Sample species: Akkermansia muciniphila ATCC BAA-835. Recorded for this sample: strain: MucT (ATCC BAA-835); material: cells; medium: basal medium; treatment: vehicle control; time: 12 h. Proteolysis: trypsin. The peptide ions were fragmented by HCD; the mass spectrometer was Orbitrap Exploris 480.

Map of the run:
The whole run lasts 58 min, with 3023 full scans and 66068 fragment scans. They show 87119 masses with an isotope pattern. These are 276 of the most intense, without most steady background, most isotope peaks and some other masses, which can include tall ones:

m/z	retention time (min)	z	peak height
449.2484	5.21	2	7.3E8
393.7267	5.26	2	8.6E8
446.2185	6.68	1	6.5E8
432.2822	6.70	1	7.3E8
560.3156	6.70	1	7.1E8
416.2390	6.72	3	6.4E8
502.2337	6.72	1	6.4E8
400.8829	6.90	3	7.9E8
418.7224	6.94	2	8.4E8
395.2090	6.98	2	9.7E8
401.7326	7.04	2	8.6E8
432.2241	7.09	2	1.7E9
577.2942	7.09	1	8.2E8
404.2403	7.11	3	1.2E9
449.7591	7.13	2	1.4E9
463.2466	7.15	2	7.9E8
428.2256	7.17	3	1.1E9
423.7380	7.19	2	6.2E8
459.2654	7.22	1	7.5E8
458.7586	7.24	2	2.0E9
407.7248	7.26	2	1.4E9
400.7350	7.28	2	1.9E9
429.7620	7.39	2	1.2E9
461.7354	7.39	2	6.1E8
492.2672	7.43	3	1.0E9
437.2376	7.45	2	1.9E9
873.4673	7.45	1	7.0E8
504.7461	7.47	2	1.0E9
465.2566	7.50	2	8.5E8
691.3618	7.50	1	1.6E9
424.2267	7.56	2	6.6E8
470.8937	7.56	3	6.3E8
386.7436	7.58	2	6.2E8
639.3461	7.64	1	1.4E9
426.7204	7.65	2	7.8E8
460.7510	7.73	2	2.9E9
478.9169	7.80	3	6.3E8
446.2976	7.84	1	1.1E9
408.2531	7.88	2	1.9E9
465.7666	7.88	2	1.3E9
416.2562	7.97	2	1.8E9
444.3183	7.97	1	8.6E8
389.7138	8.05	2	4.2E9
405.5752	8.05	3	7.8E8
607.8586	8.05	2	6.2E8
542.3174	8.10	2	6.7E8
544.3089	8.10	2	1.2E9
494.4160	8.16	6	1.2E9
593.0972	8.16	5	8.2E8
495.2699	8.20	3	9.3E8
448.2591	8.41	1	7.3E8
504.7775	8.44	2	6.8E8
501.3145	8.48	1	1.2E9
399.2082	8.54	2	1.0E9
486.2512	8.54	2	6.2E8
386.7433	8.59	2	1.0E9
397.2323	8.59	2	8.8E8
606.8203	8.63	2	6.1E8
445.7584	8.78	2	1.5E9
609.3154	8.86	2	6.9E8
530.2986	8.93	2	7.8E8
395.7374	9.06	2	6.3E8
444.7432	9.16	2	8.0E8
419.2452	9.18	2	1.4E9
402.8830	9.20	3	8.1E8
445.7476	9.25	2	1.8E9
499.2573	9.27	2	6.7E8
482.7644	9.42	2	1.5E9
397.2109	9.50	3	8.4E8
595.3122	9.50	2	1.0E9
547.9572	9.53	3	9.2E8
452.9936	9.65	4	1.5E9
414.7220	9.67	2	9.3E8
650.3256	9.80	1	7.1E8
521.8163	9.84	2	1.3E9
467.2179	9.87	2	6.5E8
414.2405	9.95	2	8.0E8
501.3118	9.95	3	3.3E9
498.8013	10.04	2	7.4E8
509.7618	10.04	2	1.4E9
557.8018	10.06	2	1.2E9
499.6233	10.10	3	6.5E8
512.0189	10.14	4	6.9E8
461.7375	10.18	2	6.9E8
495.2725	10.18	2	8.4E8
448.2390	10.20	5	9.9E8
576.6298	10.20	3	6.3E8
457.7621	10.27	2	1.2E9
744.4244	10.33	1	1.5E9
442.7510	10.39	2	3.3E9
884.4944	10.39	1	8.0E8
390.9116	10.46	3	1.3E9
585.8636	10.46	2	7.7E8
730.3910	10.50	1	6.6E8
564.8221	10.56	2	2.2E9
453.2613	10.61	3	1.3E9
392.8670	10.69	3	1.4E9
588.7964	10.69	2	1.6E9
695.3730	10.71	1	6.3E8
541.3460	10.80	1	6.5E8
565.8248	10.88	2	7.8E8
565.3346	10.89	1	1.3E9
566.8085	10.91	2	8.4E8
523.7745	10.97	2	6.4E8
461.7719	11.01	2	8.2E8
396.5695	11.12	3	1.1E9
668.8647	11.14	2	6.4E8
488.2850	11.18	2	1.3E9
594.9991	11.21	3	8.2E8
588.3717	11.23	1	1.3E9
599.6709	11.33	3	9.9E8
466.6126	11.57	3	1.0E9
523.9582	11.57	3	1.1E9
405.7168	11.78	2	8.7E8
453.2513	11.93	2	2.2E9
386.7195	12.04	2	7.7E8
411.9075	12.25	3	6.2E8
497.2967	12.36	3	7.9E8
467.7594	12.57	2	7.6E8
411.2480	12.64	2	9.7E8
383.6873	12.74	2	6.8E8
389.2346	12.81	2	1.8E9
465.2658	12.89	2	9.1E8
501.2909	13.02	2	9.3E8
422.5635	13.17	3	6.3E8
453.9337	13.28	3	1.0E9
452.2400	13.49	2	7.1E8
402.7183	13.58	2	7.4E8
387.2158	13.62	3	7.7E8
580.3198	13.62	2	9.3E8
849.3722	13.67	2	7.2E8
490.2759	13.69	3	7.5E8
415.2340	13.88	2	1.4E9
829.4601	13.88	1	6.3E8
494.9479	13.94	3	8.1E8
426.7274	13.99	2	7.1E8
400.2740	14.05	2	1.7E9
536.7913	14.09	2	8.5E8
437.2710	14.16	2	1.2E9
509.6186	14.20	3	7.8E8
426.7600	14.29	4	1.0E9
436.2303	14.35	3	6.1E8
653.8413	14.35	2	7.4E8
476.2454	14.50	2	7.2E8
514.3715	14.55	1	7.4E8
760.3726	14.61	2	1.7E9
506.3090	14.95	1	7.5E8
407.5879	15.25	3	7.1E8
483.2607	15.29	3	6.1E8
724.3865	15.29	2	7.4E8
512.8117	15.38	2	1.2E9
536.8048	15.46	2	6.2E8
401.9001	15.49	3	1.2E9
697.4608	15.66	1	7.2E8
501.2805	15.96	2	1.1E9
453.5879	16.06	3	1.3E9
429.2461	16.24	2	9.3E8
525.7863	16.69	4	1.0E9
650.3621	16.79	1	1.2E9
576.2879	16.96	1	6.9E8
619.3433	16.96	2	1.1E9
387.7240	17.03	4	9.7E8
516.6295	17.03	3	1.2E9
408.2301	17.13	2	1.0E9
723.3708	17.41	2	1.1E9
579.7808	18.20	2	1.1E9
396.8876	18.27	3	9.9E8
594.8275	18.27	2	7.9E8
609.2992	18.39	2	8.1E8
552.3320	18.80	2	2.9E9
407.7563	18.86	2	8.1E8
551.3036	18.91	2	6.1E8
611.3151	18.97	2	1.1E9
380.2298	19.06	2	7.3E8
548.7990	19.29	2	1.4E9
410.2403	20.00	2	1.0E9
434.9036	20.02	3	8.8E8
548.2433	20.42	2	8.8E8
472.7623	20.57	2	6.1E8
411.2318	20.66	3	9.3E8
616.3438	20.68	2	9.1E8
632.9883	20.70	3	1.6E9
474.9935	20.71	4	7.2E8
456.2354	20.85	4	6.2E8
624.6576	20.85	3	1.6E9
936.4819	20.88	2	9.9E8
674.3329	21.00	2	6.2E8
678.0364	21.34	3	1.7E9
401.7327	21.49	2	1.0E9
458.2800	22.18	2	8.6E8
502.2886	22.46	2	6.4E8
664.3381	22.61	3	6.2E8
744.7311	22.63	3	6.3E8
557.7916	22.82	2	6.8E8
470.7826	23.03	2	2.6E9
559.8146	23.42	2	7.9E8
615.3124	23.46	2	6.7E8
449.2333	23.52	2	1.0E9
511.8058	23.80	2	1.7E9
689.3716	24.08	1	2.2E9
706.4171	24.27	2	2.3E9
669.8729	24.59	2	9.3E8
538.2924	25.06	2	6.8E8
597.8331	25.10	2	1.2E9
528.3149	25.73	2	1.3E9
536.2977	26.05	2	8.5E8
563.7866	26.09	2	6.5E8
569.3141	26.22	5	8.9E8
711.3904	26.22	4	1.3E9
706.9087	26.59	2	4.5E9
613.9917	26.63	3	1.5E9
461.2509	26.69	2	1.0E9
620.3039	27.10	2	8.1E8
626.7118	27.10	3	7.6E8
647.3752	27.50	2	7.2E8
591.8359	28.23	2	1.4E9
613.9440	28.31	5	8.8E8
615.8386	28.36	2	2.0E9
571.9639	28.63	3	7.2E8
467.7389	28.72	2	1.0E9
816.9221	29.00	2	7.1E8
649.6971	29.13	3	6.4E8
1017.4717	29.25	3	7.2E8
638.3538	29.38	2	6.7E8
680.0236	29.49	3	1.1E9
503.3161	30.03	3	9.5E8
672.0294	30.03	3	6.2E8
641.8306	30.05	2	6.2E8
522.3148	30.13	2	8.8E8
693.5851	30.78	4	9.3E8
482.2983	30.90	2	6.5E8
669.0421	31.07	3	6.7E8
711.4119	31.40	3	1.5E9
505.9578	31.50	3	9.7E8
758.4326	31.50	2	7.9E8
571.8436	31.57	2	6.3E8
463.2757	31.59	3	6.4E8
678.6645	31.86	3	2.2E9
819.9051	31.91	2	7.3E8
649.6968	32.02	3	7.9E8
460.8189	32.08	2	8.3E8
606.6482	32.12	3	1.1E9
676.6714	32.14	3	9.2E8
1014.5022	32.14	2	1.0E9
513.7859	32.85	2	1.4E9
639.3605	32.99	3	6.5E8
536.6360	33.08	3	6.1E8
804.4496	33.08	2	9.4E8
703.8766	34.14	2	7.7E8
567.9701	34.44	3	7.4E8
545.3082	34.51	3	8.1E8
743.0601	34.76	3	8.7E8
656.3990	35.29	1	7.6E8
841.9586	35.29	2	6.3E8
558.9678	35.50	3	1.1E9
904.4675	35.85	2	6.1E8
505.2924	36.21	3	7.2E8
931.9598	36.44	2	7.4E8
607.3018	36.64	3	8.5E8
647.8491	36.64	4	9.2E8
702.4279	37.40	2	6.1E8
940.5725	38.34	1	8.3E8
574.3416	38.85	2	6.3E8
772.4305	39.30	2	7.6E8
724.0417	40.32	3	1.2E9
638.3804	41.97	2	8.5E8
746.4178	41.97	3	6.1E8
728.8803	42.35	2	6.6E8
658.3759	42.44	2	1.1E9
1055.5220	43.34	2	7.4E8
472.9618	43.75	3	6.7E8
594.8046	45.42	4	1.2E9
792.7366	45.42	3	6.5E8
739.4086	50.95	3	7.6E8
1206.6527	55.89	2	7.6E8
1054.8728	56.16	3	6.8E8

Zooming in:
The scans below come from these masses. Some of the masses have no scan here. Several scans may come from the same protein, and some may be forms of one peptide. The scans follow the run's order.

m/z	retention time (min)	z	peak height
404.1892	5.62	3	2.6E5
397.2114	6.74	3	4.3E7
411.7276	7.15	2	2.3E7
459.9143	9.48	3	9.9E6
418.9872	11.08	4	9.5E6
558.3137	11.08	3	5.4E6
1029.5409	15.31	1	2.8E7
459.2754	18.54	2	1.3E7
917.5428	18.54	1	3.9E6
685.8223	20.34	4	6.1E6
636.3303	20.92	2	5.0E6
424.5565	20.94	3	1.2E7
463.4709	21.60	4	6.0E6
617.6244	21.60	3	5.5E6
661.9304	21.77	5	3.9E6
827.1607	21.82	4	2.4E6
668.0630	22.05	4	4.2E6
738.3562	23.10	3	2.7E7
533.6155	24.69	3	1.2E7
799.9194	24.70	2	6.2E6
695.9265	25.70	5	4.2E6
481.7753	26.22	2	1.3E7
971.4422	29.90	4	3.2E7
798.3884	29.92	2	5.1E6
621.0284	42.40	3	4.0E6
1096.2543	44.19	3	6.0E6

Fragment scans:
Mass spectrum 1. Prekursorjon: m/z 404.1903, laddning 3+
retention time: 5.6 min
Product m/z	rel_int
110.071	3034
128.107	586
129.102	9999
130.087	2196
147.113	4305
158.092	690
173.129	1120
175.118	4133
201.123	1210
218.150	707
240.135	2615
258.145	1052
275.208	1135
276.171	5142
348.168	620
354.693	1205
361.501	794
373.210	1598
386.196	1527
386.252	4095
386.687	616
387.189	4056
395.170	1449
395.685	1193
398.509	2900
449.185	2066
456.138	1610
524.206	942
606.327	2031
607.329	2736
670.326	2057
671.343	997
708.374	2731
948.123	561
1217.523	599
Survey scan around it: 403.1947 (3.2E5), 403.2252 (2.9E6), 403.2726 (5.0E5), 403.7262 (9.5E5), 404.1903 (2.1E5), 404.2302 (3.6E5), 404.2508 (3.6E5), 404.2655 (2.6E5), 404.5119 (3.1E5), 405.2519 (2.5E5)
Leading candidate: no reliable match

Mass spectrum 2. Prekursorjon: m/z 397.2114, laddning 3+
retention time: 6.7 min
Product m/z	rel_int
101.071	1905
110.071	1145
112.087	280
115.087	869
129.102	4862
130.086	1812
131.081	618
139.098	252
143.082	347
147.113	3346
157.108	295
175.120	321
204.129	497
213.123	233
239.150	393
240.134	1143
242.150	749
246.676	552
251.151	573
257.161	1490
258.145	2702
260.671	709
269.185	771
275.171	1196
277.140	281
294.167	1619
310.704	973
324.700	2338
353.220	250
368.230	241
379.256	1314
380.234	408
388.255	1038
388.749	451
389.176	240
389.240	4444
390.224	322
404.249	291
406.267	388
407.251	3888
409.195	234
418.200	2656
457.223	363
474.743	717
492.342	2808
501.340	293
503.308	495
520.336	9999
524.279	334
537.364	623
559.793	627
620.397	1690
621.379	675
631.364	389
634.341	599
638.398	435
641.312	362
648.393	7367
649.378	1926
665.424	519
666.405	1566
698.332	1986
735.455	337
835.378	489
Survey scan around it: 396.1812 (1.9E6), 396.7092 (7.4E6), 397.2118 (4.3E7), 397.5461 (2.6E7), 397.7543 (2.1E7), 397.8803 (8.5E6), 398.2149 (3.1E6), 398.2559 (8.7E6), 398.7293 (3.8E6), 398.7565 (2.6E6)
Leading candidate: AAVLHGGGTNHR (90%)
Matched peaks: y1 at 175.120, y6 at 641.312, y7 at 698.332, y8²⁺ at 418.200, y9²⁺ at 474.743, y10²⁺ at 524.279, y11²⁺ at 559.793, b2 at 143.082, b3 at 242.150, y1-H2O at 157.108, y2-H2O at 294.167, y3-NH3 at 409.195, a2 at 115.087, immonium H at 110.071, immonium R-NH3 at 112.087

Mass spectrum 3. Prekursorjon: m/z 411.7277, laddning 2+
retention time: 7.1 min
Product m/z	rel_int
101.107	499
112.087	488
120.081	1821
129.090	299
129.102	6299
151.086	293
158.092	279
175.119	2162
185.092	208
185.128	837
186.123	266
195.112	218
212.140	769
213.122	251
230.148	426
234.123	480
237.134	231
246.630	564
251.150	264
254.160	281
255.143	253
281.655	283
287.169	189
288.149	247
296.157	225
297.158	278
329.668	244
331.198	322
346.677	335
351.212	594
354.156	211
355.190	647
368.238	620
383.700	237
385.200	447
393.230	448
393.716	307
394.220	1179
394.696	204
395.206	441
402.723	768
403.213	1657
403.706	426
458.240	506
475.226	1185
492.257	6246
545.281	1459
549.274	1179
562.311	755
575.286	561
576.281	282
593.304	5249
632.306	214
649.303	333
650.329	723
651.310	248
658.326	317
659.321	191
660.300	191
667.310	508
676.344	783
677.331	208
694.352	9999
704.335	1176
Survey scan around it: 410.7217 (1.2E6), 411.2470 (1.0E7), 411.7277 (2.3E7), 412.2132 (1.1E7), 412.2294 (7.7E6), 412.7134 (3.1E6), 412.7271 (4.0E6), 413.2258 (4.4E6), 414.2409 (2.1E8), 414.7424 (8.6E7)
Leading candidate: KTTPGYR (98%)
Matched peaks: y1 at 175.119, y3 at 395.206, y4 at 492.257, y4²⁺ at 246.630, y5 at 593.304, y5²⁺ at 297.158, y6 at 694.352, b2 at 230.148, b3 at 331.198, y1-NH3 at 158.092, y4-NH3 at 475.226, y5-NH3 at 576.281, y5-H2O²⁺ at 288.149, y6-H2O at 676.344, y6-NH3 at 677.331, b2-H2O at 212.140, b2-NH3 at 213.122, a1 at 101.107, parent-H2O²⁺ at 402.723, parent-NH3²⁺ at 403.213, immonium R-NH3 at 112.087

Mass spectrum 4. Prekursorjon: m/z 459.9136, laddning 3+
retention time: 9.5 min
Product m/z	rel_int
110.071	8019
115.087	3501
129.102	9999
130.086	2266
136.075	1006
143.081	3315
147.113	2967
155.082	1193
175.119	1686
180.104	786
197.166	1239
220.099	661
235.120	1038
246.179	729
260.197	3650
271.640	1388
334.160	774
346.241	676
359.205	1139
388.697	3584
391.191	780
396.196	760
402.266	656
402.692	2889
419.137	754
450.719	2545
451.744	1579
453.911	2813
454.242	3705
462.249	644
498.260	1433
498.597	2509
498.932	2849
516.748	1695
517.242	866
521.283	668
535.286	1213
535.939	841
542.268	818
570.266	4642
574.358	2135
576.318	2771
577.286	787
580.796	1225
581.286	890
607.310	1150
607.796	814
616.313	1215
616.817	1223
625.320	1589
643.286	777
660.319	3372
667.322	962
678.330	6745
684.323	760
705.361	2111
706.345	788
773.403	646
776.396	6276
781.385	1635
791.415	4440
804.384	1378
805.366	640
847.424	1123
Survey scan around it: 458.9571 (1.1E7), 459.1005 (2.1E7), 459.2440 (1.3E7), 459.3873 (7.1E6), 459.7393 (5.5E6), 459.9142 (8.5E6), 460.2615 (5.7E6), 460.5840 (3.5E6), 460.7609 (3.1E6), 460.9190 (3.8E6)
Leading candidate: SRYYPHIDKAK (99%)
Matched peaks: y1 at 147.113, y3 at 346.241, y5 at 574.358, b4 at 570.266, b5 at 667.322, b5²⁺ at 334.160, b6 at 804.384, b6²⁺ at 402.692, b8²⁺ at 516.748, b9²⁺ at 580.796, b10²⁺ at 616.313, y1-H2O at 129.102, y1-NH3 at 130.086, b7-NH3²⁺ at 450.719, b10-H2O²⁺ at 607.310, b10-NH3²⁺ at 607.796, a4 at 542.268, parent-H2O³⁺ at 453.911, parent-NH3³⁺ at 454.242, immonium H at 110.071, immonium Y at 136.075, b10²⁺ iso1 at 616.817
Likely interfering peptide: KISESDLK/2 at m/z 460.26, with y2 at 260.197, b6 at 660.319, y6 at 678.330, b7 at 773.403, y7 at 791.415

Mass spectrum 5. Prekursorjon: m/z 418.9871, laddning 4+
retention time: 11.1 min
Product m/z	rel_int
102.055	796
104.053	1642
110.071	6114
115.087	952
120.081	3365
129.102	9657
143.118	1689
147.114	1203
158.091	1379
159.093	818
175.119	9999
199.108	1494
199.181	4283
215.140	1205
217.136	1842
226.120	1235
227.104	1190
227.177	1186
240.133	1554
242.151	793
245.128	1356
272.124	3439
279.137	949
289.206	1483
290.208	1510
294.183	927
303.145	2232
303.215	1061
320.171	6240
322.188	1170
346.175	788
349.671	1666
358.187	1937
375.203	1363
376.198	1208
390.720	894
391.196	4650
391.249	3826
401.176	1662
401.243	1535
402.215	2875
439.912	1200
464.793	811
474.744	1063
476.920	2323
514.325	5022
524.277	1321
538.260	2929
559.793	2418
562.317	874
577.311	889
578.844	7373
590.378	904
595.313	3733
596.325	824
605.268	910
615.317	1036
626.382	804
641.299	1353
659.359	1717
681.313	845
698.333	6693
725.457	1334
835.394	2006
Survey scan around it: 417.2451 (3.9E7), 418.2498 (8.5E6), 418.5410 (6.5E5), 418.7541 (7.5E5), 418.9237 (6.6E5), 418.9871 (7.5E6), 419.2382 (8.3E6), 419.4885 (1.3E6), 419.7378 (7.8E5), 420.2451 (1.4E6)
Compared with scan 2, the neutral mass is about 483.31 Da heavier. The peaks in common include scan 2's y1, y6, y7, y9²⁺, y10²⁺ and y11²⁺. Shifted by that mass: scan 2's b2 to 626.382 (b6 here), b3 to 725.457 (b7 here).
Leading candidate: LLEKAAVLHGGGTNHR (99%)
Matched peaks: y1 at 175.119, y6 at 641.299, y7 at 698.333, y7²⁺ at 349.671, y8 at 835.394, y8³⁺ at 279.137, y9²⁺ at 474.744, y10²⁺ at 524.277, y11²⁺ at 559.793, y12²⁺ at 595.313, y13²⁺ at 659.359, y13³⁺ at 439.912, b2 at 227.177, b6 at 626.382, b7 at 725.457, y1-NH3 at 158.091, y7-NH3 at 681.313, a2 at 199.181, int. AAV at 242.151, immonium E at 102.055, immonium H at 110.071

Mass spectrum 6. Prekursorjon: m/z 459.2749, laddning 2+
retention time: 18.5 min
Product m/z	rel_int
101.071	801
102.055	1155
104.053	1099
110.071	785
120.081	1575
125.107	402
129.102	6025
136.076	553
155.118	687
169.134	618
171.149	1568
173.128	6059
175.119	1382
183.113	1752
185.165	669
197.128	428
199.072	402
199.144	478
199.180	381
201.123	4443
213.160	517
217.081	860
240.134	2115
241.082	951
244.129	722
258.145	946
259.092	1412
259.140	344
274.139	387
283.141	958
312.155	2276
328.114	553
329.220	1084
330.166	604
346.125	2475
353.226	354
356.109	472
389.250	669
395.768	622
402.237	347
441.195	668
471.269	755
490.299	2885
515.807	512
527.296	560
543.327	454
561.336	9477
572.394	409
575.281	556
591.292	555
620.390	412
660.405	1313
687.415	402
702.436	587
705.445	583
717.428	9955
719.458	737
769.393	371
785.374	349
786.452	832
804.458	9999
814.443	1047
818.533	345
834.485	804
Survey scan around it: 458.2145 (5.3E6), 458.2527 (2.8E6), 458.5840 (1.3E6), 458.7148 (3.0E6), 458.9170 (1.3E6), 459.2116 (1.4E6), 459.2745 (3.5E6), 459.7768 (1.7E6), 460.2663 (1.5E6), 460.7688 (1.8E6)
Leading candidate: LSGVATLTR (99%)
Matched peaks: y1 at 175.119, y3 at 389.250, y4 at 490.299, y5 at 561.336, y6 at 660.405, y7 at 717.428, y8 at 804.458, b2 at 201.123, b3 at 258.145, y2-NH3 at 259.140, y5-H2O at 543.327, y8-H2O at 786.452, b2-H2O at 183.113, b3-H2O at 240.134, a2 at 173.128, int. SGV at 244.129

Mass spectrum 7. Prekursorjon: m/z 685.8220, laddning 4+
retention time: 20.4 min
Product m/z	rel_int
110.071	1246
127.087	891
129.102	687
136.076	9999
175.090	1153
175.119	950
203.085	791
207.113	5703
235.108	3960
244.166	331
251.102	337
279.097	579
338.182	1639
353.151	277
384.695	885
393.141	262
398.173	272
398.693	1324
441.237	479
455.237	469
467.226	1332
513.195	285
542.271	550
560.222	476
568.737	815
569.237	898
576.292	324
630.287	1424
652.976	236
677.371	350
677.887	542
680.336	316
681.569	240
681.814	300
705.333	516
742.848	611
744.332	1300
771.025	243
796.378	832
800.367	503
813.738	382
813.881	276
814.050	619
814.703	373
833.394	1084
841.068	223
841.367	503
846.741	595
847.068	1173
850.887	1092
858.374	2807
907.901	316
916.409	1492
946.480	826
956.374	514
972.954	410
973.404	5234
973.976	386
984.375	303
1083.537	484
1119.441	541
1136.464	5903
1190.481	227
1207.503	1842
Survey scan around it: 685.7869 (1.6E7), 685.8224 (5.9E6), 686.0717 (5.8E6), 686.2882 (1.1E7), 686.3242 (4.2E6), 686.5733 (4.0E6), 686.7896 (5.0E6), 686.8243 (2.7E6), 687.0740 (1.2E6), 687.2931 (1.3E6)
Leading candidate: AMVKDNHLMTDGNTEHLQEC[Propionamide]INR (70%)
Matched peaks: y1 at 175.119, y4 at 576.292, y5 at 705.333, y6 at 833.394, y7 at 946.480, y8 at 1083.537, y8²⁺ at 542.271, y12²⁺ at 742.848, y13²⁺ at 800.367, y14²⁺ at 850.887, y15²⁺ at 916.409, y16²⁺ at 972.954, y21³⁺ at 846.741, b2 at 203.085, b7 at 796.378, b7²⁺ at 398.693, b8²⁺ at 455.237, y15-NH3²⁺ at 907.901, b4-NH3²⁺ at 207.113, a2 at 175.090, parent-NH3⁴⁺ at 681.569, immonium H at 110.071, parent-NH3⁴⁺ iso1 at 681.814, y21³⁺ iso1 at 847.068

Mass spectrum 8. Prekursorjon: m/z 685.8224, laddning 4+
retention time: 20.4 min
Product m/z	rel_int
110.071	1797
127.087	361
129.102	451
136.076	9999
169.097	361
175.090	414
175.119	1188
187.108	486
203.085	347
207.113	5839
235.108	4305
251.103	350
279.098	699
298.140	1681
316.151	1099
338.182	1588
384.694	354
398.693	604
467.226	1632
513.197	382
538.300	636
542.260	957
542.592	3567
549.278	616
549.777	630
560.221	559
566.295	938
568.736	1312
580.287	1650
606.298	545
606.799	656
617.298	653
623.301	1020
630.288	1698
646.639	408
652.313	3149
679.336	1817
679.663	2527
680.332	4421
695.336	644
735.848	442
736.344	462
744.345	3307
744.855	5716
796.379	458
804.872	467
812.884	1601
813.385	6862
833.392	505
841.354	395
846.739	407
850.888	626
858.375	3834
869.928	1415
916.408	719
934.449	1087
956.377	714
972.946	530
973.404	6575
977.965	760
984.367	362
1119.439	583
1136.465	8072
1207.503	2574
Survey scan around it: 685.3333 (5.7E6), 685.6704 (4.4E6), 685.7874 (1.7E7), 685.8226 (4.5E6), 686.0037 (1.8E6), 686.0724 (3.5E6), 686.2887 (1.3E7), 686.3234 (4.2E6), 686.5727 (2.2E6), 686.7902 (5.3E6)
Leading candidate: AMVKDNHLMTDGNTEHLQEC[Propionamide]INR (35%)
Matched peaks: y1 at 175.119, y6 at 833.392, y9²⁺ at 606.799, y14²⁺ at 850.888, y15²⁺ at 916.408, y16²⁺ at 972.946, y21³⁺ at 846.739, b2 at 203.085, b7 at 796.379, b7²⁺ at 398.693, b4-NH3²⁺ at 207.113, a2 at 175.090, immonium H at 110.071

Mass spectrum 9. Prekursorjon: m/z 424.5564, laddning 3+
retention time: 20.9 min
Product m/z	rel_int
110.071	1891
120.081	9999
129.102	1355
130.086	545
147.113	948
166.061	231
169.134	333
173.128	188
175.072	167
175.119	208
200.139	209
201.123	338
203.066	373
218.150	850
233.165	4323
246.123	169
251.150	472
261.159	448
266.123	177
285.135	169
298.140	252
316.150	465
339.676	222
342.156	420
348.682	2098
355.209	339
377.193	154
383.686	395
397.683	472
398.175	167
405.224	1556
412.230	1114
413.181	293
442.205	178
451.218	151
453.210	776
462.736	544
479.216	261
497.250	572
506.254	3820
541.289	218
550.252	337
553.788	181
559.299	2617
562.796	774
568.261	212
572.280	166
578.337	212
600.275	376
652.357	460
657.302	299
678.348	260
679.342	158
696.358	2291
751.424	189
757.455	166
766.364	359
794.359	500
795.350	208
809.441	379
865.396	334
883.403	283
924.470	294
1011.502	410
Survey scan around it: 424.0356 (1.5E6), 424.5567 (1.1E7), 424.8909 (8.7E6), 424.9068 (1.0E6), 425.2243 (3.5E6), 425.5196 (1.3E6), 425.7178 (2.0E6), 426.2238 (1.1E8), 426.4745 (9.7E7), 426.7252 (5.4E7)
Leading candidate: FISDIHFGHAK (99%)
Matched peaks: y1 at 147.113, y2 at 218.150, y3 at 355.209, y4 at 412.230, y5 at 559.299, y6 at 696.358, y6²⁺ at 348.682, y7 at 809.441, y7²⁺ at 405.224, y8 at 924.470, y8²⁺ at 462.736, y9 at 1011.502, y9²⁺ at 506.254, y10²⁺ at 562.796, b2 at 261.159, y1-H2O at 129.102, y1-NH3 at 130.086, y2-H2O at 200.139, y2-NH3 at 201.123, y9-H2O²⁺ at 497.250, y10-H2O²⁺ at 553.788, a2 at 233.165, int. SD-CO at 175.072, int. SD at 203.066, int. IH at 251.150, int. GHA at 266.123, int. HF at 285.135, int. ISD-H2O at 298.140, int. ISD at 316.150, int. HFG at 342.156, int. SDIH at 453.210, int. HFGH at 479.216, immonium H at 110.071, immonium F at 120.081

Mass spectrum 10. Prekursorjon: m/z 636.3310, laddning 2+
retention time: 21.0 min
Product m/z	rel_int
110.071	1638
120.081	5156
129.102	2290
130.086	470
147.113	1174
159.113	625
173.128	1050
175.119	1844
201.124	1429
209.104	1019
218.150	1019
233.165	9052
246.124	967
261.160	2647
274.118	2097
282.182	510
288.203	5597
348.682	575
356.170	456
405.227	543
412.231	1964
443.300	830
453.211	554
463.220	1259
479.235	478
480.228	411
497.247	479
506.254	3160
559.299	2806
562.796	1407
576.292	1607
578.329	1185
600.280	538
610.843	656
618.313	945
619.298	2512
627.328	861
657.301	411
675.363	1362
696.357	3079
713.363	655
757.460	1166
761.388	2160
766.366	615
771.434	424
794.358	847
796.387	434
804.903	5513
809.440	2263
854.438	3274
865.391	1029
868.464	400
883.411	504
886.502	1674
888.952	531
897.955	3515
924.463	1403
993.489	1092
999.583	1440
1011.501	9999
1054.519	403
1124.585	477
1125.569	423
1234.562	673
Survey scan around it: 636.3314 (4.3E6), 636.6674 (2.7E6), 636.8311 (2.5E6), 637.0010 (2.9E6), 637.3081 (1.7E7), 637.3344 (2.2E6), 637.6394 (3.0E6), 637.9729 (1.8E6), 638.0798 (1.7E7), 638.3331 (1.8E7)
The same neutral mass as scan 9, at another charge and at about the same time. Recurring here: that scan's y6, y6²⁺, y7, y7²⁺, y8, y9, y9²⁺ and y10²⁺.
Leading candidate: FISDIHFGHAK (99%)
Matched peaks: y1 at 147.113, y2 at 218.150, y4 at 412.231, y5 at 559.299, y6 at 696.357, y6²⁺ at 348.682, y7 at 809.440, y7²⁺ at 405.227, y8 at 924.463, y9 at 1011.501, y9²⁺ at 506.254, y10 at 1124.585, y10²⁺ at 562.796, b2 at 261.160, b4 at 463.220, b6 at 713.363, b9 at 1054.519, y1-H2O at 129.102, y1-NH3 at 130.086, y2-NH3 at 201.124, y9-H2O at 993.489, y9-H2O²⁺ at 497.247, a2 at 233.165, parent-H2O²⁺ at 627.328, int. HA at 209.104, int. SDIH at 453.211, immonium H at 110.071, immonium F at 120.081

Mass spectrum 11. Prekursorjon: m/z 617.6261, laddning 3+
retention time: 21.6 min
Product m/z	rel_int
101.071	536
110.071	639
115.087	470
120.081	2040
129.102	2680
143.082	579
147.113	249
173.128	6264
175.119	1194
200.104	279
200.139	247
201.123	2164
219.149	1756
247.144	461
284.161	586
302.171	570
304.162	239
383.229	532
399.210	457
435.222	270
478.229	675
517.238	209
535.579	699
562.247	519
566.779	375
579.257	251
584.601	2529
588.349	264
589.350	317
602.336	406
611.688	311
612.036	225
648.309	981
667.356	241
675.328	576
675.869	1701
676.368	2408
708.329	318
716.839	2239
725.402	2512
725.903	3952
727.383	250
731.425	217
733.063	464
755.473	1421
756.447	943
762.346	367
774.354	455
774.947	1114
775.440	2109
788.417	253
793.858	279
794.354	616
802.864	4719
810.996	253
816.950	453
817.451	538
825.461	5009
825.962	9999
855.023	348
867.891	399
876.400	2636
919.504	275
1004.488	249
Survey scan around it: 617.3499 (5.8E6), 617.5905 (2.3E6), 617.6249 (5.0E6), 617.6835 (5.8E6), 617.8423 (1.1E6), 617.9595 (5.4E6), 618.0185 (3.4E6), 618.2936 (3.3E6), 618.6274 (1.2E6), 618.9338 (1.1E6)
Leading candidate: VFGDHYVRDFSEHSR (99%)
Matched peaks: y1 at 175.119, y3 at 399.210, y6 at 762.346, y9²⁺ at 566.779, y10²⁺ at 648.309, y11²⁺ at 716.839, y12²⁺ at 774.354, y13²⁺ at 802.864, y13³⁺ at 535.579, y14²⁺ at 876.400, y14³⁺ at 584.601, b2 at 247.144, b3 at 304.162, y11-NH3²⁺ at 708.329, y13-H2O²⁺ at 793.858, y13-NH3²⁺ at 794.354, y14-NH3²⁺ at 867.891, a2 at 219.149, immonium H at 110.071, immonium F at 120.081
Likely interfering peptide: TVTVVFQRYPAGVKER/3 at m/z 617.35, with b2 at 201.123, b3 at 302.171, y5 at 588.349, b7 at 775.440, y8 at 919.504

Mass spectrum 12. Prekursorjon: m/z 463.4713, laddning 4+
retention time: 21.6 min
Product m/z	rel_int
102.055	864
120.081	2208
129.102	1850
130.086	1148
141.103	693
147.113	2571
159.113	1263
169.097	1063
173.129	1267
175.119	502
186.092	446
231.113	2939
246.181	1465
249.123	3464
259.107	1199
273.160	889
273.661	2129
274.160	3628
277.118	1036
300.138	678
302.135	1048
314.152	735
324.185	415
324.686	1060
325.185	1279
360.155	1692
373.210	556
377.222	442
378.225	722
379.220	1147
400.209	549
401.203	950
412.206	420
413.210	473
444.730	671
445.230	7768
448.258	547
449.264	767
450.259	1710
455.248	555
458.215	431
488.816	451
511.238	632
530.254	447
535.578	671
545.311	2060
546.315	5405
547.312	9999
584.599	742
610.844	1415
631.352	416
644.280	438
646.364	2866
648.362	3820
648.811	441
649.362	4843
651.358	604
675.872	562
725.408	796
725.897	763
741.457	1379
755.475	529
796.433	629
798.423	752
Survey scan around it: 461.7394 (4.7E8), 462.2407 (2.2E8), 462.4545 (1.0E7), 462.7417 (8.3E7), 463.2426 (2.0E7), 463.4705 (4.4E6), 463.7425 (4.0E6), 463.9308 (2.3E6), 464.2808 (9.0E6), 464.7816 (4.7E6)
The same neutral mass as scan 11, at another charge and at about the same time. Shared peaks include scan 11's y1, y13³⁺ and y14³⁺.
Leading candidate: VFGDHYVRDFSEHSR (90%)
Matched peaks: y1 at 175.119, y13³⁺ at 535.578, y14³⁺ at 584.599, b6²⁺ at 360.155, immonium E at 102.055, immonium F at 120.081

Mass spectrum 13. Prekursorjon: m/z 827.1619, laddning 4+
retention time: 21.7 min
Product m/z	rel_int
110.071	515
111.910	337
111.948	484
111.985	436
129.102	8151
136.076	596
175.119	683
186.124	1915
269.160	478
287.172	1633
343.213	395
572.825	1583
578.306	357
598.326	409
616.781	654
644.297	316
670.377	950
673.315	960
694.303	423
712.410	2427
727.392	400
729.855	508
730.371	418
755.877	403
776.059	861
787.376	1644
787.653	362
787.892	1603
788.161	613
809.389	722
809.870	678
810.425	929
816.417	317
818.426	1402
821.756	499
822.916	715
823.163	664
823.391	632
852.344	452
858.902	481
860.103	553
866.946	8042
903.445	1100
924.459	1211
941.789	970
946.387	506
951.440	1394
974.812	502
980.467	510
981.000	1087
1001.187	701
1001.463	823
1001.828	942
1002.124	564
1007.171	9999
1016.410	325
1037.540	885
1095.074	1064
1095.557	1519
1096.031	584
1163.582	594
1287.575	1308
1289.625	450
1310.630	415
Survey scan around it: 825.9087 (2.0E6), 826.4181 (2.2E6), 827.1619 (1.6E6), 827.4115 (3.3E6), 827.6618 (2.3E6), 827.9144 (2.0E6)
Leading candidate: TGKPVDMGGHHDLLDPSSTTDSTLVTPSQRR (90%)
Matched peaks: y1 at 175.119, y10²⁺ at 572.825, y15²⁺ at 818.426, y16²⁺ at 866.946, y16³⁺ at 578.306, y17²⁺ at 924.459, y18²⁺ at 981.000, y19²⁺ at 1037.540, y20²⁺ at 1095.074, y20³⁺ at 730.371, y21²⁺ at 1163.582, y21³⁺ at 776.059, y22³⁺ at 821.756, y25³⁺ at 903.445, y26³⁺ at 941.789, y27³⁺ at 974.812, y28³⁺ at 1007.171, b3 at 287.172, b6 at 598.326, b10 at 980.467, b12²⁺ at 616.781, b13²⁺ at 673.315, b14²⁺ at 729.855, b15²⁺ at 787.376, y6-NH3 at 727.392, b3-H2O at 269.160, parent-NH3⁴⁺ at 822.916, int. GK at 186.124, immonium H at 110.071, parent-NH3⁴⁺ iso1 at 823.163

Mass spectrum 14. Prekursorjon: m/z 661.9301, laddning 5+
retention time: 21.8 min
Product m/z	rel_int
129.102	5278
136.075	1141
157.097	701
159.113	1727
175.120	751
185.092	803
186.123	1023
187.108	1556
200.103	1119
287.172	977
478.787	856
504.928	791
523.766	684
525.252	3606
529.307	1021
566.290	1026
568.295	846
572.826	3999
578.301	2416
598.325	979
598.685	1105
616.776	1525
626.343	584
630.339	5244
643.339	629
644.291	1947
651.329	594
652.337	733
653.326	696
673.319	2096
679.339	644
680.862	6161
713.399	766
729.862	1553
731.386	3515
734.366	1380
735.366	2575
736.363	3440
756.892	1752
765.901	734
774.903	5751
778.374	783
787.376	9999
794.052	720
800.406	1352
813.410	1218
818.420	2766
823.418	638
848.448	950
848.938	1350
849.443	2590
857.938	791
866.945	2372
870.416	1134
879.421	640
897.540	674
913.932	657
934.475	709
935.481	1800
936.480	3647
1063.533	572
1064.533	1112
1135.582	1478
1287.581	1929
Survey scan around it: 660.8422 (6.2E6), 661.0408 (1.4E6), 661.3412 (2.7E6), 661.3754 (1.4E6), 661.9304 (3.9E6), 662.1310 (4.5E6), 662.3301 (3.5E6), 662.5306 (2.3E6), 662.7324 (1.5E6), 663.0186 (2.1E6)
Same neutral mass as scan 13, in a different charge state and at about the same time. The peaks in common include scan 13's b13²⁺, b14²⁺, b15²⁺, y1, y10²⁺, y15²⁺, y16²⁺ and y16³⁺.
Leading candidate: TGKPVDMGGHHDLLDPSSTTDSTLVTPSQRR (99%)
Matched peaks: y1 at 175.120, y8²⁺ at 478.787, y9²⁺ at 529.307, y10²⁺ at 572.826, y11²⁺ at 630.339, y12²⁺ at 680.862, y13²⁺ at 731.386, y14²⁺ at 774.903, y15²⁺ at 818.420, y16²⁺ at 866.945, y16³⁺ at 578.301, b3 at 287.172, b6 at 598.325, b12²⁺ at 616.776, b13²⁺ at 673.319, b14²⁺ at 729.862, b15²⁺ at 787.376, b15³⁺ at 525.252, b17²⁺ at 879.421, y5-NH3 at 626.343, y14-H2O²⁺ at 765.901, y16-H2O²⁺ at 857.938, b15-H2O²⁺ at 778.374, b17-H2O²⁺ at 870.416, b18-H2O²⁺ at 913.932, int. PS-CO at 157.097, int. PS at 185.092, int. GK at 186.123

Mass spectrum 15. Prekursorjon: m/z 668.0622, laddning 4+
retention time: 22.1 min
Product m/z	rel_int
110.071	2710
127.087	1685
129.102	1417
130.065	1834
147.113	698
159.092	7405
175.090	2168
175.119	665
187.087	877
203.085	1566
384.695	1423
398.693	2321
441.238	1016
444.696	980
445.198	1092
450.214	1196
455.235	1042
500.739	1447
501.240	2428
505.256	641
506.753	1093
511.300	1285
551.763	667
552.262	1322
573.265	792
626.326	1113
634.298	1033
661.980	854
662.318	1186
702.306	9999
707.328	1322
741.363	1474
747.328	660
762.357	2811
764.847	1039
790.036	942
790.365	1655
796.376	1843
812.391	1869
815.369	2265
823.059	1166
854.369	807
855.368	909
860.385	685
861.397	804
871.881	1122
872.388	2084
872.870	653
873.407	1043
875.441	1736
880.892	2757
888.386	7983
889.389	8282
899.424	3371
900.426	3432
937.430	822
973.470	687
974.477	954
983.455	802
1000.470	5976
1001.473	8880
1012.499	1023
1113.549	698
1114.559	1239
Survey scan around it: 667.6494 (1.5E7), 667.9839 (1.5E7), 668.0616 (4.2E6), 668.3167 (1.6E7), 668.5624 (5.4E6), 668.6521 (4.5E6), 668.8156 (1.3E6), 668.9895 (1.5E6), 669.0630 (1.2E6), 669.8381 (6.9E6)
Leading candidate: AMVKDNHLMTDGNTEHLQECINR (99%)
Matched peaks: y1 at 175.119, y4 at 505.256, y5 at 634.298, y6 at 762.357, y7 at 875.441, y8 at 1012.499, y8²⁺ at 506.753, y12²⁺ at 707.328, y14²⁺ at 815.369, y15²⁺ at 880.892, y16²⁺ at 937.430, y19³⁺ at 747.328, y20³⁺ at 790.036, y21³⁺ at 823.059, b2 at 203.085, b7 at 796.376, b7²⁺ at 398.693, b8²⁺ at 455.235, b14²⁺ at 764.847, y15-H2O²⁺ at 871.881, b16-NH3²⁺ at 889.389, a2 at 175.090, immonium H at 110.071, y20³⁺ iso1 at 790.365, y15-H2O²⁺ iso1 at 872.388
Likely interfering peptide: RGEETEWITSADDHNIK/3 at m/z 667.65, with y1 at 147.113, y4 at 511.300, b5 at 573.265, y5 at 626.326, b6 at 702.306, y7 at 812.391, b7 at 888.386, y8 at 899.424, y9 at 1000.470, b8 at 1001.473, y10 at 1113.549

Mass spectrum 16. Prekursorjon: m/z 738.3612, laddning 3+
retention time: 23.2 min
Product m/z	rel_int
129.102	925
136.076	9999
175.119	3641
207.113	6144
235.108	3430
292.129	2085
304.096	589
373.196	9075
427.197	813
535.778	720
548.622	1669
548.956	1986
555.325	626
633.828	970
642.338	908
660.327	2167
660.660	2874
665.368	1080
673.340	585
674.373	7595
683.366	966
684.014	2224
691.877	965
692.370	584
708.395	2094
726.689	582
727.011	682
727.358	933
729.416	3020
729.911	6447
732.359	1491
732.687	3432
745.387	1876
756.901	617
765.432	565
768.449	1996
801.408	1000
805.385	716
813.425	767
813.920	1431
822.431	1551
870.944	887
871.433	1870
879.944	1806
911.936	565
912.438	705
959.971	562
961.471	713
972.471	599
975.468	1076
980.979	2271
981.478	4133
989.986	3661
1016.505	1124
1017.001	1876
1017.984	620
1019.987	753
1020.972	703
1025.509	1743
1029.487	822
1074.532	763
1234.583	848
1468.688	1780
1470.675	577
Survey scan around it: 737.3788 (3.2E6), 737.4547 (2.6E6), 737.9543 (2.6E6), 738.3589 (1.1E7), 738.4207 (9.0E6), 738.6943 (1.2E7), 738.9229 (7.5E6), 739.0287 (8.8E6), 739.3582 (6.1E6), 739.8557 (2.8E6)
Leading candidate: YAGYDNFVGRPLDGYHGRR (99%)
Matched peaks: y1 at 175.119, y6 at 745.387, y6²⁺ at 373.196, y9²⁺ at 535.778, y11²⁺ at 642.338, y12²⁺ at 691.877, y14²⁺ at 822.431, y15²⁺ at 879.944, y16²⁺ at 961.471, y17²⁺ at 989.986, y17³⁺ at 660.327, y18²⁺ at 1025.509, b2 at 235.108, b3 at 292.129, b13 at 1468.688, b18²⁺ at 1019.987, y11-NH3²⁺ at 633.828, y12-NH3²⁺ at 683.366, y13-NH3²⁺ at 756.901, y14-H2O²⁺ at 813.425, y14-NH3²⁺ at 813.920, y15-H2O²⁺ at 870.944, y15-NH3²⁺ at 871.433, y17-H2O²⁺ at 980.979, y17-NH3²⁺ at 981.478, y18-H2O²⁺ at 1016.505, y18-NH3²⁺ at 1017.001, a2 at 207.113, parent-H2O³⁺ at 732.359, parent-NH3³⁺ at 732.687, immonium Y at 136.076, y17³⁺ iso1 at 660.660
Likely interfering peptide: DGMVVSSPAAMNAAR/2 at m/z 738.85, with b3 at 304.096, y8 at 801.408, y10 at 975.468, y11 at 1074.532

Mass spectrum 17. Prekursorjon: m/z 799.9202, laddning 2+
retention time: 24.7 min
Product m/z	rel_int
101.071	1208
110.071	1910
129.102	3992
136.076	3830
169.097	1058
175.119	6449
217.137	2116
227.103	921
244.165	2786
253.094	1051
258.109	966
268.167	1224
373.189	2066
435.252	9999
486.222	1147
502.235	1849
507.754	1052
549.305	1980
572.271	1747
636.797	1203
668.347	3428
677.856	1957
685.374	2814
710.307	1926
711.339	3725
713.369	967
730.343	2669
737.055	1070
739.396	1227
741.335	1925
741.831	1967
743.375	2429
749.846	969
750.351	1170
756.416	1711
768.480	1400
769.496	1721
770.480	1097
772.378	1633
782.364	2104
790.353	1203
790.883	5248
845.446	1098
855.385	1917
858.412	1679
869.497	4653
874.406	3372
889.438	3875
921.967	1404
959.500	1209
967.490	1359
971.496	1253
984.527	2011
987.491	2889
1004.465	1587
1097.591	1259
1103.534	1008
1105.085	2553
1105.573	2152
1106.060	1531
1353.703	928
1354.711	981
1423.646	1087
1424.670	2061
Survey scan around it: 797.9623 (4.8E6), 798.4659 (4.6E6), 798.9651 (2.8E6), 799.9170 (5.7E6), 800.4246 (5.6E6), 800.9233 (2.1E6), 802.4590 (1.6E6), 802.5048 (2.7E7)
Leading candidate: MIQELDLAPGERAR (99%)
Matched peaks: y1 at 175.119, y6 at 685.374, y7 at 756.416, y8 at 869.497, y8²⁺ at 435.252, y9 at 984.527, y10 at 1097.591, y10²⁺ at 549.305, y12 at 1354.711, y12²⁺ at 677.856, b3 at 373.189, b4 at 502.235, b6 at 730.343, b12 at 1353.703, y6-NH3 at 668.347, y7-NH3 at 739.396, y9-NH3 at 967.490, a2 at 217.137, int. QELD at 486.222, immonium Q at 101.071

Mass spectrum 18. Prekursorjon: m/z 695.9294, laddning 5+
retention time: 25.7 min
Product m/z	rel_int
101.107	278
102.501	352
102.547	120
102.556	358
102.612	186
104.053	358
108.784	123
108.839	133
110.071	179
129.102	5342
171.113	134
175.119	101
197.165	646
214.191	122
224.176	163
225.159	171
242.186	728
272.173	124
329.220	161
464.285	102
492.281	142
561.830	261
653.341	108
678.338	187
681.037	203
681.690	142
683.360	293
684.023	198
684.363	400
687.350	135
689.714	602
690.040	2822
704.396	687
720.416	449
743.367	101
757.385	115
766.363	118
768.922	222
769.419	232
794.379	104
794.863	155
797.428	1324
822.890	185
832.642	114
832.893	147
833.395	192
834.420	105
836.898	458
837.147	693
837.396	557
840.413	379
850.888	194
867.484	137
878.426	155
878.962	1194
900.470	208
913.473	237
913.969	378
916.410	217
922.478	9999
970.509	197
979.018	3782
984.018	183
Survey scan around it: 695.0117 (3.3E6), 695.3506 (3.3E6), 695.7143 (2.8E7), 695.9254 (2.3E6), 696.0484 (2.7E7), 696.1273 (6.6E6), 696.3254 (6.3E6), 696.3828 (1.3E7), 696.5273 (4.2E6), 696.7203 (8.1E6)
Leading candidate: MGLYDRAMVKDNHLMTDGNTEHLQEC[Propionamide]INR (35%)
Matched peaks: y1 at 175.119, y6 at 833.395, y14²⁺ at 850.888, y15²⁺ at 916.410, b13²⁺ at 766.363, immonium K at 101.107, immonium M at 104.053, immonium H at 110.071

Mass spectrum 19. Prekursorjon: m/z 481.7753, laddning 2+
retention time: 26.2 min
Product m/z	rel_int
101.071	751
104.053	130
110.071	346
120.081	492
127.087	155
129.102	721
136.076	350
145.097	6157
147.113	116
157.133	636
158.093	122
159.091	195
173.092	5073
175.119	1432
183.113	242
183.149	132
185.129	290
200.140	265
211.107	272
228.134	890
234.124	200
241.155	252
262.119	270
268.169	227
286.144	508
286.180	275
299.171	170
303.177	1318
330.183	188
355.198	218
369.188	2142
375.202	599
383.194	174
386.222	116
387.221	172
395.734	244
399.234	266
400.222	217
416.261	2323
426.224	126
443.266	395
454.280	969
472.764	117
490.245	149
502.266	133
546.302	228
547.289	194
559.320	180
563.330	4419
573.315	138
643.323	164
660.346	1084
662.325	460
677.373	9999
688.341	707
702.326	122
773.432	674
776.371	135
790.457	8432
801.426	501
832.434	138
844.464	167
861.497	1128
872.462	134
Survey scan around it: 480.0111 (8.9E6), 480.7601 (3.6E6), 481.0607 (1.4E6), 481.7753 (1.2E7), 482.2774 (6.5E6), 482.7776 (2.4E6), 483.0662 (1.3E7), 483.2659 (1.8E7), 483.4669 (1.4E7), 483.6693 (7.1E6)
Leading candidate: TALNFIQR (99%)
Matched peaks: y1 at 175.119, y2 at 303.177, y3 at 416.261, y4 at 563.330, y5 at 677.373, y6 at 790.457, y6²⁺ at 395.734, y7 at 861.497, b2 at 173.092, b3 at 286.180, b4 at 400.222, b5 at 547.289, y1-NH3 at 158.093, y3-NH3 at 399.234, y4-NH3 at 546.302, y5-NH3 at 660.346, y6-NH3 at 773.432, y6-NH3²⁺ at 387.221, y7-NH3 at 844.464, b3-H2O at 268.169, b4-NH3 at 383.194, a2 at 145.097, int. AL-CO at 157.133, int. AL at 185.129, int. LN-CO at 200.140, int. LN at 228.134, int. NF-CO at 234.124, int. NF at 262.119, int. ALN at 299.171, int. LNF at 375.202, immonium Q at 101.071, immonium F at 120.081

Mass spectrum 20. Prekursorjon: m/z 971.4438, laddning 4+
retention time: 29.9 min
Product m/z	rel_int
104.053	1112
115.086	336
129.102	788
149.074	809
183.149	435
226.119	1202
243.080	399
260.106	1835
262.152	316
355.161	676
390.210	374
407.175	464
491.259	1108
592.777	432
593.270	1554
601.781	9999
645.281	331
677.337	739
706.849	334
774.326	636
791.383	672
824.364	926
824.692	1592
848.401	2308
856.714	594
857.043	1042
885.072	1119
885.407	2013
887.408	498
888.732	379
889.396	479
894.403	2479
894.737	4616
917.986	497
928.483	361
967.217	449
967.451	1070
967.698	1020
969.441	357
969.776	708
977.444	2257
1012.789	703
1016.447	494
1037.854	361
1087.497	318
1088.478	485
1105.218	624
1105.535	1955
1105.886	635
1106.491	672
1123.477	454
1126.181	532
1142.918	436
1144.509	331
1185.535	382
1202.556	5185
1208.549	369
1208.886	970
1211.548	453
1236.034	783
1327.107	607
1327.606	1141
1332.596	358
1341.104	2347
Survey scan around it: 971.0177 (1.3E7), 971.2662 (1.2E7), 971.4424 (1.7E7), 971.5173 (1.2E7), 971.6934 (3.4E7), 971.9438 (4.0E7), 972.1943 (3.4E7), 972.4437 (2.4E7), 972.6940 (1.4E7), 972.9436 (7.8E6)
Leading candidate: none found

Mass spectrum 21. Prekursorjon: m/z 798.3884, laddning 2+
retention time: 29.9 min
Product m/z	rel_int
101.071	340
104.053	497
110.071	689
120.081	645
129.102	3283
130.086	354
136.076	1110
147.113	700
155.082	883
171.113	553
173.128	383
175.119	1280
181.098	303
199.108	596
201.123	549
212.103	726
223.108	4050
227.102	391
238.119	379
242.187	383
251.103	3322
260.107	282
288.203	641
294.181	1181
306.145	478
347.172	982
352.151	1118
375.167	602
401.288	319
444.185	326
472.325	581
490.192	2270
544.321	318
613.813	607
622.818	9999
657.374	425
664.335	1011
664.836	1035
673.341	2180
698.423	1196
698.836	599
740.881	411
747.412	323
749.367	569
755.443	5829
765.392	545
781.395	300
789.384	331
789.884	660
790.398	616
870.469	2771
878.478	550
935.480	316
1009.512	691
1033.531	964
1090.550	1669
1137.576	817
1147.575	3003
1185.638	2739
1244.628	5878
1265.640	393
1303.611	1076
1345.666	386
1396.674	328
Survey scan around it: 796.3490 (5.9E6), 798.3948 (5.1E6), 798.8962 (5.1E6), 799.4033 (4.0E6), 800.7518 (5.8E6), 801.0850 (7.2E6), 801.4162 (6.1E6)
Leading candidate: SYTPGGYDGPEAILR (99%)
Matched peaks: y1 at 175.119, y2 at 288.203, y3 at 401.288, y4 at 472.325, y6 at 698.423, y7 at 755.443, y8 at 870.469, y9 at 1033.531, y10 at 1090.550, y11 at 1147.575, y12 at 1244.628, y12²⁺ at 622.818, y13 at 1345.666, y13²⁺ at 673.341, b2 at 251.103, b3 at 352.151, y12-H2O²⁺ at 613.813, y13-H2O²⁺ at 664.335, a2 at 223.108, parent-H2O²⁺ at 789.384, int. PG at 155.082, int. TP-CO at 171.113, int. TP-H2O at 181.098, int. TP at 199.108, int. PGG at 212.103, int. PE at 227.102, int. PGGY at 375.167, int. PGGYD at 490.192, immonium Y at 136.076, y13-H2O²⁺ iso1 at 664.836

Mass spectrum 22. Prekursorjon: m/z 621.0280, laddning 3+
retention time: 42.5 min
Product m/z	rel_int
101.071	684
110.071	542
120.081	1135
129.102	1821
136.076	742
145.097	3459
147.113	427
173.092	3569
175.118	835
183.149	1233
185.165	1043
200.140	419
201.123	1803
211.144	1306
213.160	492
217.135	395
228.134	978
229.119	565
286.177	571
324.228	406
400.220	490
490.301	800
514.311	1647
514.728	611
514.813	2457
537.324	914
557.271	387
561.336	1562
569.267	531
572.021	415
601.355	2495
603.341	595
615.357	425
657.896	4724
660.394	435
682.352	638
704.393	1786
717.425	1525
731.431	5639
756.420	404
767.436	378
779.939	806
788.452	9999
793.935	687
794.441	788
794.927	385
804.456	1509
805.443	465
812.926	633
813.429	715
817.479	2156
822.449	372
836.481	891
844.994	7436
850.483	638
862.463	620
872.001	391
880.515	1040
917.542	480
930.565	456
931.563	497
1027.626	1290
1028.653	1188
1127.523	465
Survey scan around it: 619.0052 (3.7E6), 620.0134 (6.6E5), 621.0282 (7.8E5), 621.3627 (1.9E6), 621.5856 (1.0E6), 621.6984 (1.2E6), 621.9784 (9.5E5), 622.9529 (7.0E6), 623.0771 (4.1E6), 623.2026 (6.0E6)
Relative to scan 19, the neutral mass is about 898.53 Da heavier. Shared peaks include that scan's b2, b3, b4 and y1. Shifted by that mass, divided by the ion's charge: that scan's y6²⁺ to 844.994 (y15²⁺ here).
Leading candidate: TALNFIQRLSGVATLTR (99%)
Matched peaks: y1 at 175.118, y4 at 490.301, y5 at 561.336, y7 at 717.425, y8 at 804.456, y9 at 917.542, y10²⁺ at 537.324, y11²⁺ at 601.355, y12²⁺ at 657.896, y13²⁺ at 731.431, y14²⁺ at 788.452, y15²⁺ at 844.994, y16²⁺ at 880.515, b2 at 173.092, b3 at 286.177, b4 at 400.220, y14-NH3²⁺ at 779.939, y15-NH3²⁺ at 836.481, y16-NH3²⁺ at 872.001, a2 at 145.097, parent-NH3³⁺ at 615.357, int. LN-CO at 200.140, int. LS at 201.123, int. LN at 228.134, immonium Q at 101.071, immonium F at 120.081

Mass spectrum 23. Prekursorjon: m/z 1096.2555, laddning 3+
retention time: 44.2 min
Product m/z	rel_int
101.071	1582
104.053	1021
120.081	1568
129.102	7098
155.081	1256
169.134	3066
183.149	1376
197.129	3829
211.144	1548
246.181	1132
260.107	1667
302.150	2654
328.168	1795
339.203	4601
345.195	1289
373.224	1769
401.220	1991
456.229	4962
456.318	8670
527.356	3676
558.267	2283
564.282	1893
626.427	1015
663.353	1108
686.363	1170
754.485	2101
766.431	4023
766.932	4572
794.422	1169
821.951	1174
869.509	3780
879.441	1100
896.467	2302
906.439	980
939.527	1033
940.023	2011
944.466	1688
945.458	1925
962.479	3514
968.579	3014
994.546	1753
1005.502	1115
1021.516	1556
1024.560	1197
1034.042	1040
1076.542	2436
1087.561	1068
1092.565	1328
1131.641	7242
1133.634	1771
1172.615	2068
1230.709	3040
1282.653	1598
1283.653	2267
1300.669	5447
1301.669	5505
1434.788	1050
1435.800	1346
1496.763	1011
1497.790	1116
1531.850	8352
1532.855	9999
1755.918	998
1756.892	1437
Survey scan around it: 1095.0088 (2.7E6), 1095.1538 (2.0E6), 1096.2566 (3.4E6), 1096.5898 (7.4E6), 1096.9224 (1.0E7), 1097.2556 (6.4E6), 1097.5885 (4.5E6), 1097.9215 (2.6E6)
Leading candidate: EFKPAFNQPLQPVMQPGFVYVDQVAPLVK (99%)
Matched peaks: y2 at 246.181, y4 at 456.318, y5 at 527.356, y6 at 626.427, y7 at 754.485, y8 at 869.509, y9 at 968.579, y10 at 1131.641, y11 at 1230.709, y13 at 1434.788, y14 at 1531.850, y14²⁺ at 766.431, b8 at 962.479, b10 at 1172.615, b11 at 1300.669, y1-H2O at 129.102, y15-NH3²⁺ at 821.951, b8-H2O at 944.466, b11-H2O at 1282.653, b11-NH3 at 1283.653, int. PG at 155.081, int. PV-CO at 169.134, int. PL-CO at 183.149, int. PV at 197.129, int. PL at 211.144, int. MQ at 260.107, int. PGF at 302.150, int. PVM at 328.168, int. QPL at 339.203, int. FKP at 373.224, int. PGFV at 401.220, int. QPVM at 456.229, int. PAFNQ at 558.267, int. PGFVY at 564.282, int. PGFVYV at 663.353, immonium Q at 101.071, immonium M at 104.053, immonium F at 120.081, y14²⁺ iso1 at 766.932, b11 iso1 at 1301.669, y13 iso1 at 1435.800, y14 iso1 at 1532.855

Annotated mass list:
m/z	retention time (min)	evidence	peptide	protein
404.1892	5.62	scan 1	not assigned	-
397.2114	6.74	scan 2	AAVLHGGGTNHR	Probable nicotinate-nucleotide pyrophosphorylase [carboxylating] (B2URK3)
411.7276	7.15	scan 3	KTTPGYR	Probable nicotinate-nucleotide pyrophosphorylase [carboxylating] (B2URK3)
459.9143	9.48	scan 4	SRYYPHIDKAK	D-alanyl-D-alanine dipeptidase (B2UM03)
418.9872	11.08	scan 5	LLEKAAVLHGGGTNHR	Probable nicotinate-nucleotide pyrophosphorylase [carboxylating] (B2URK3)
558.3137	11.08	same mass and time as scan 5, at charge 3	LLEKAAVLHGGGTNHR	Probable nicotinate-nucleotide pyrophosphorylase [carboxylating] (B2URK3)
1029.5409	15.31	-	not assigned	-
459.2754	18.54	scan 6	LSGVATLTR	Probable nicotinate-nucleotide pyrophosphorylase [carboxylating] (B2URK3)
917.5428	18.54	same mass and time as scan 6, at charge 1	LSGVATLTR	Probable nicotinate-nucleotide pyrophosphorylase [carboxylating] (B2URK3)
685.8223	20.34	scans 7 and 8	AMVKDNHLMTDGNTEHLQEC[Propionamide]INR (uncertain)	Probable nicotinate-nucleotide pyrophosphorylase [carboxylating] (B2URK3), if the peptide is right
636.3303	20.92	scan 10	FISDIHFGHAK	Calcineurin-like phosphoesterase domain-containing protein (B2UR22)
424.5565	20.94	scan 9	FISDIHFGHAK	Calcineurin-like phosphoesterase domain-containing protein (B2UR22)
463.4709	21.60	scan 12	VFGDHYVRDFSEHSR	D-alanyl-D-alanine dipeptidase (B2UM03)
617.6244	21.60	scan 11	VFGDHYVRDFSEHSR	D-alanyl-D-alanine dipeptidase (B2UM03)
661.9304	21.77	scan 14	TGKPVDMGGHHDLLDPSSTTDSTLVTPSQRR	D-alanyl-D-alanine dipeptidase (B2UM03)
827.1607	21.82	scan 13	TGKPVDMGGHHDLLDPSSTTDSTLVTPSQRR	D-alanyl-D-alanine dipeptidase (B2UM03)
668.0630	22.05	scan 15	AMVKDNHLMTDGNTEHLQECINR	Probable nicotinate-nucleotide pyrophosphorylase [carboxylating] (B2URK3)
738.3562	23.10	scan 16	YAGYDNFVGRPLDGYHGRR	D-alanyl-D-alanine dipeptidase (B2UM03)
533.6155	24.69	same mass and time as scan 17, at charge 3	MIQELDLAPGERAR	Calcineurin-like phosphoesterase domain-containing protein (B2UR22)
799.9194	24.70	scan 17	MIQELDLAPGERAR	Calcineurin-like phosphoesterase domain-containing protein (B2UR22)
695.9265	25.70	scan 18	MGLYDRAMVKDNHLMTDGNTEHLQEC[Propionamide]INR (only a guess)	Probable nicotinate-nucleotide pyrophosphorylase [carboxylating] (B2URK3), if the peptide is right
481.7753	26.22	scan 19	TALNFIQR	Probable nicotinate-nucleotide pyrophosphorylase [carboxylating] (B2URK3)
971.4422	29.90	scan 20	not assigned	-
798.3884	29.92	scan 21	SYTPGGYDGPEAILR	Calcineurin-like phosphoesterase domain-containing protein (B2UR22)
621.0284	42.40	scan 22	TALNFIQRLSGVATLTR	Probable nicotinate-nucleotide pyrophosphorylase [carboxylating] (B2URK3)
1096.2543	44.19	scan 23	EFKPAFNQPLQPVMQPGFVYVDQVAPLVK	D-alanyl-D-alanine dipeptidase (B2UM03)

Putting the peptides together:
- Scans 2, 3, 5, 6, 15, 19 and 22: 7 peptides of Probable nicotinate-nucleotide pyrophosphorylase [carboxylating] (Amuc_1263, B2URK3). These scans cover residues 102-118, 136-158 and 165-187 of its 287 residues. Scans 7, 8 and 18 may belong here too.
- Scans 4, 11, 12, 13, 14, 16 and 23: 5 peptides of D-alanyl-D-alanine dipeptidase (Amuc_1627, B2UM03). These scans cover residues 23-51, 56-74, 128-153 and 166-196 of its 246 residues.
- Scans 9, 10, 17 and 21: 3 peptides of Calcineurin-like phosphoesterase domain-containing protein (Amuc_1081, B2UR22). These scans cover residues 1-25 and 259-273 of its 273 residues.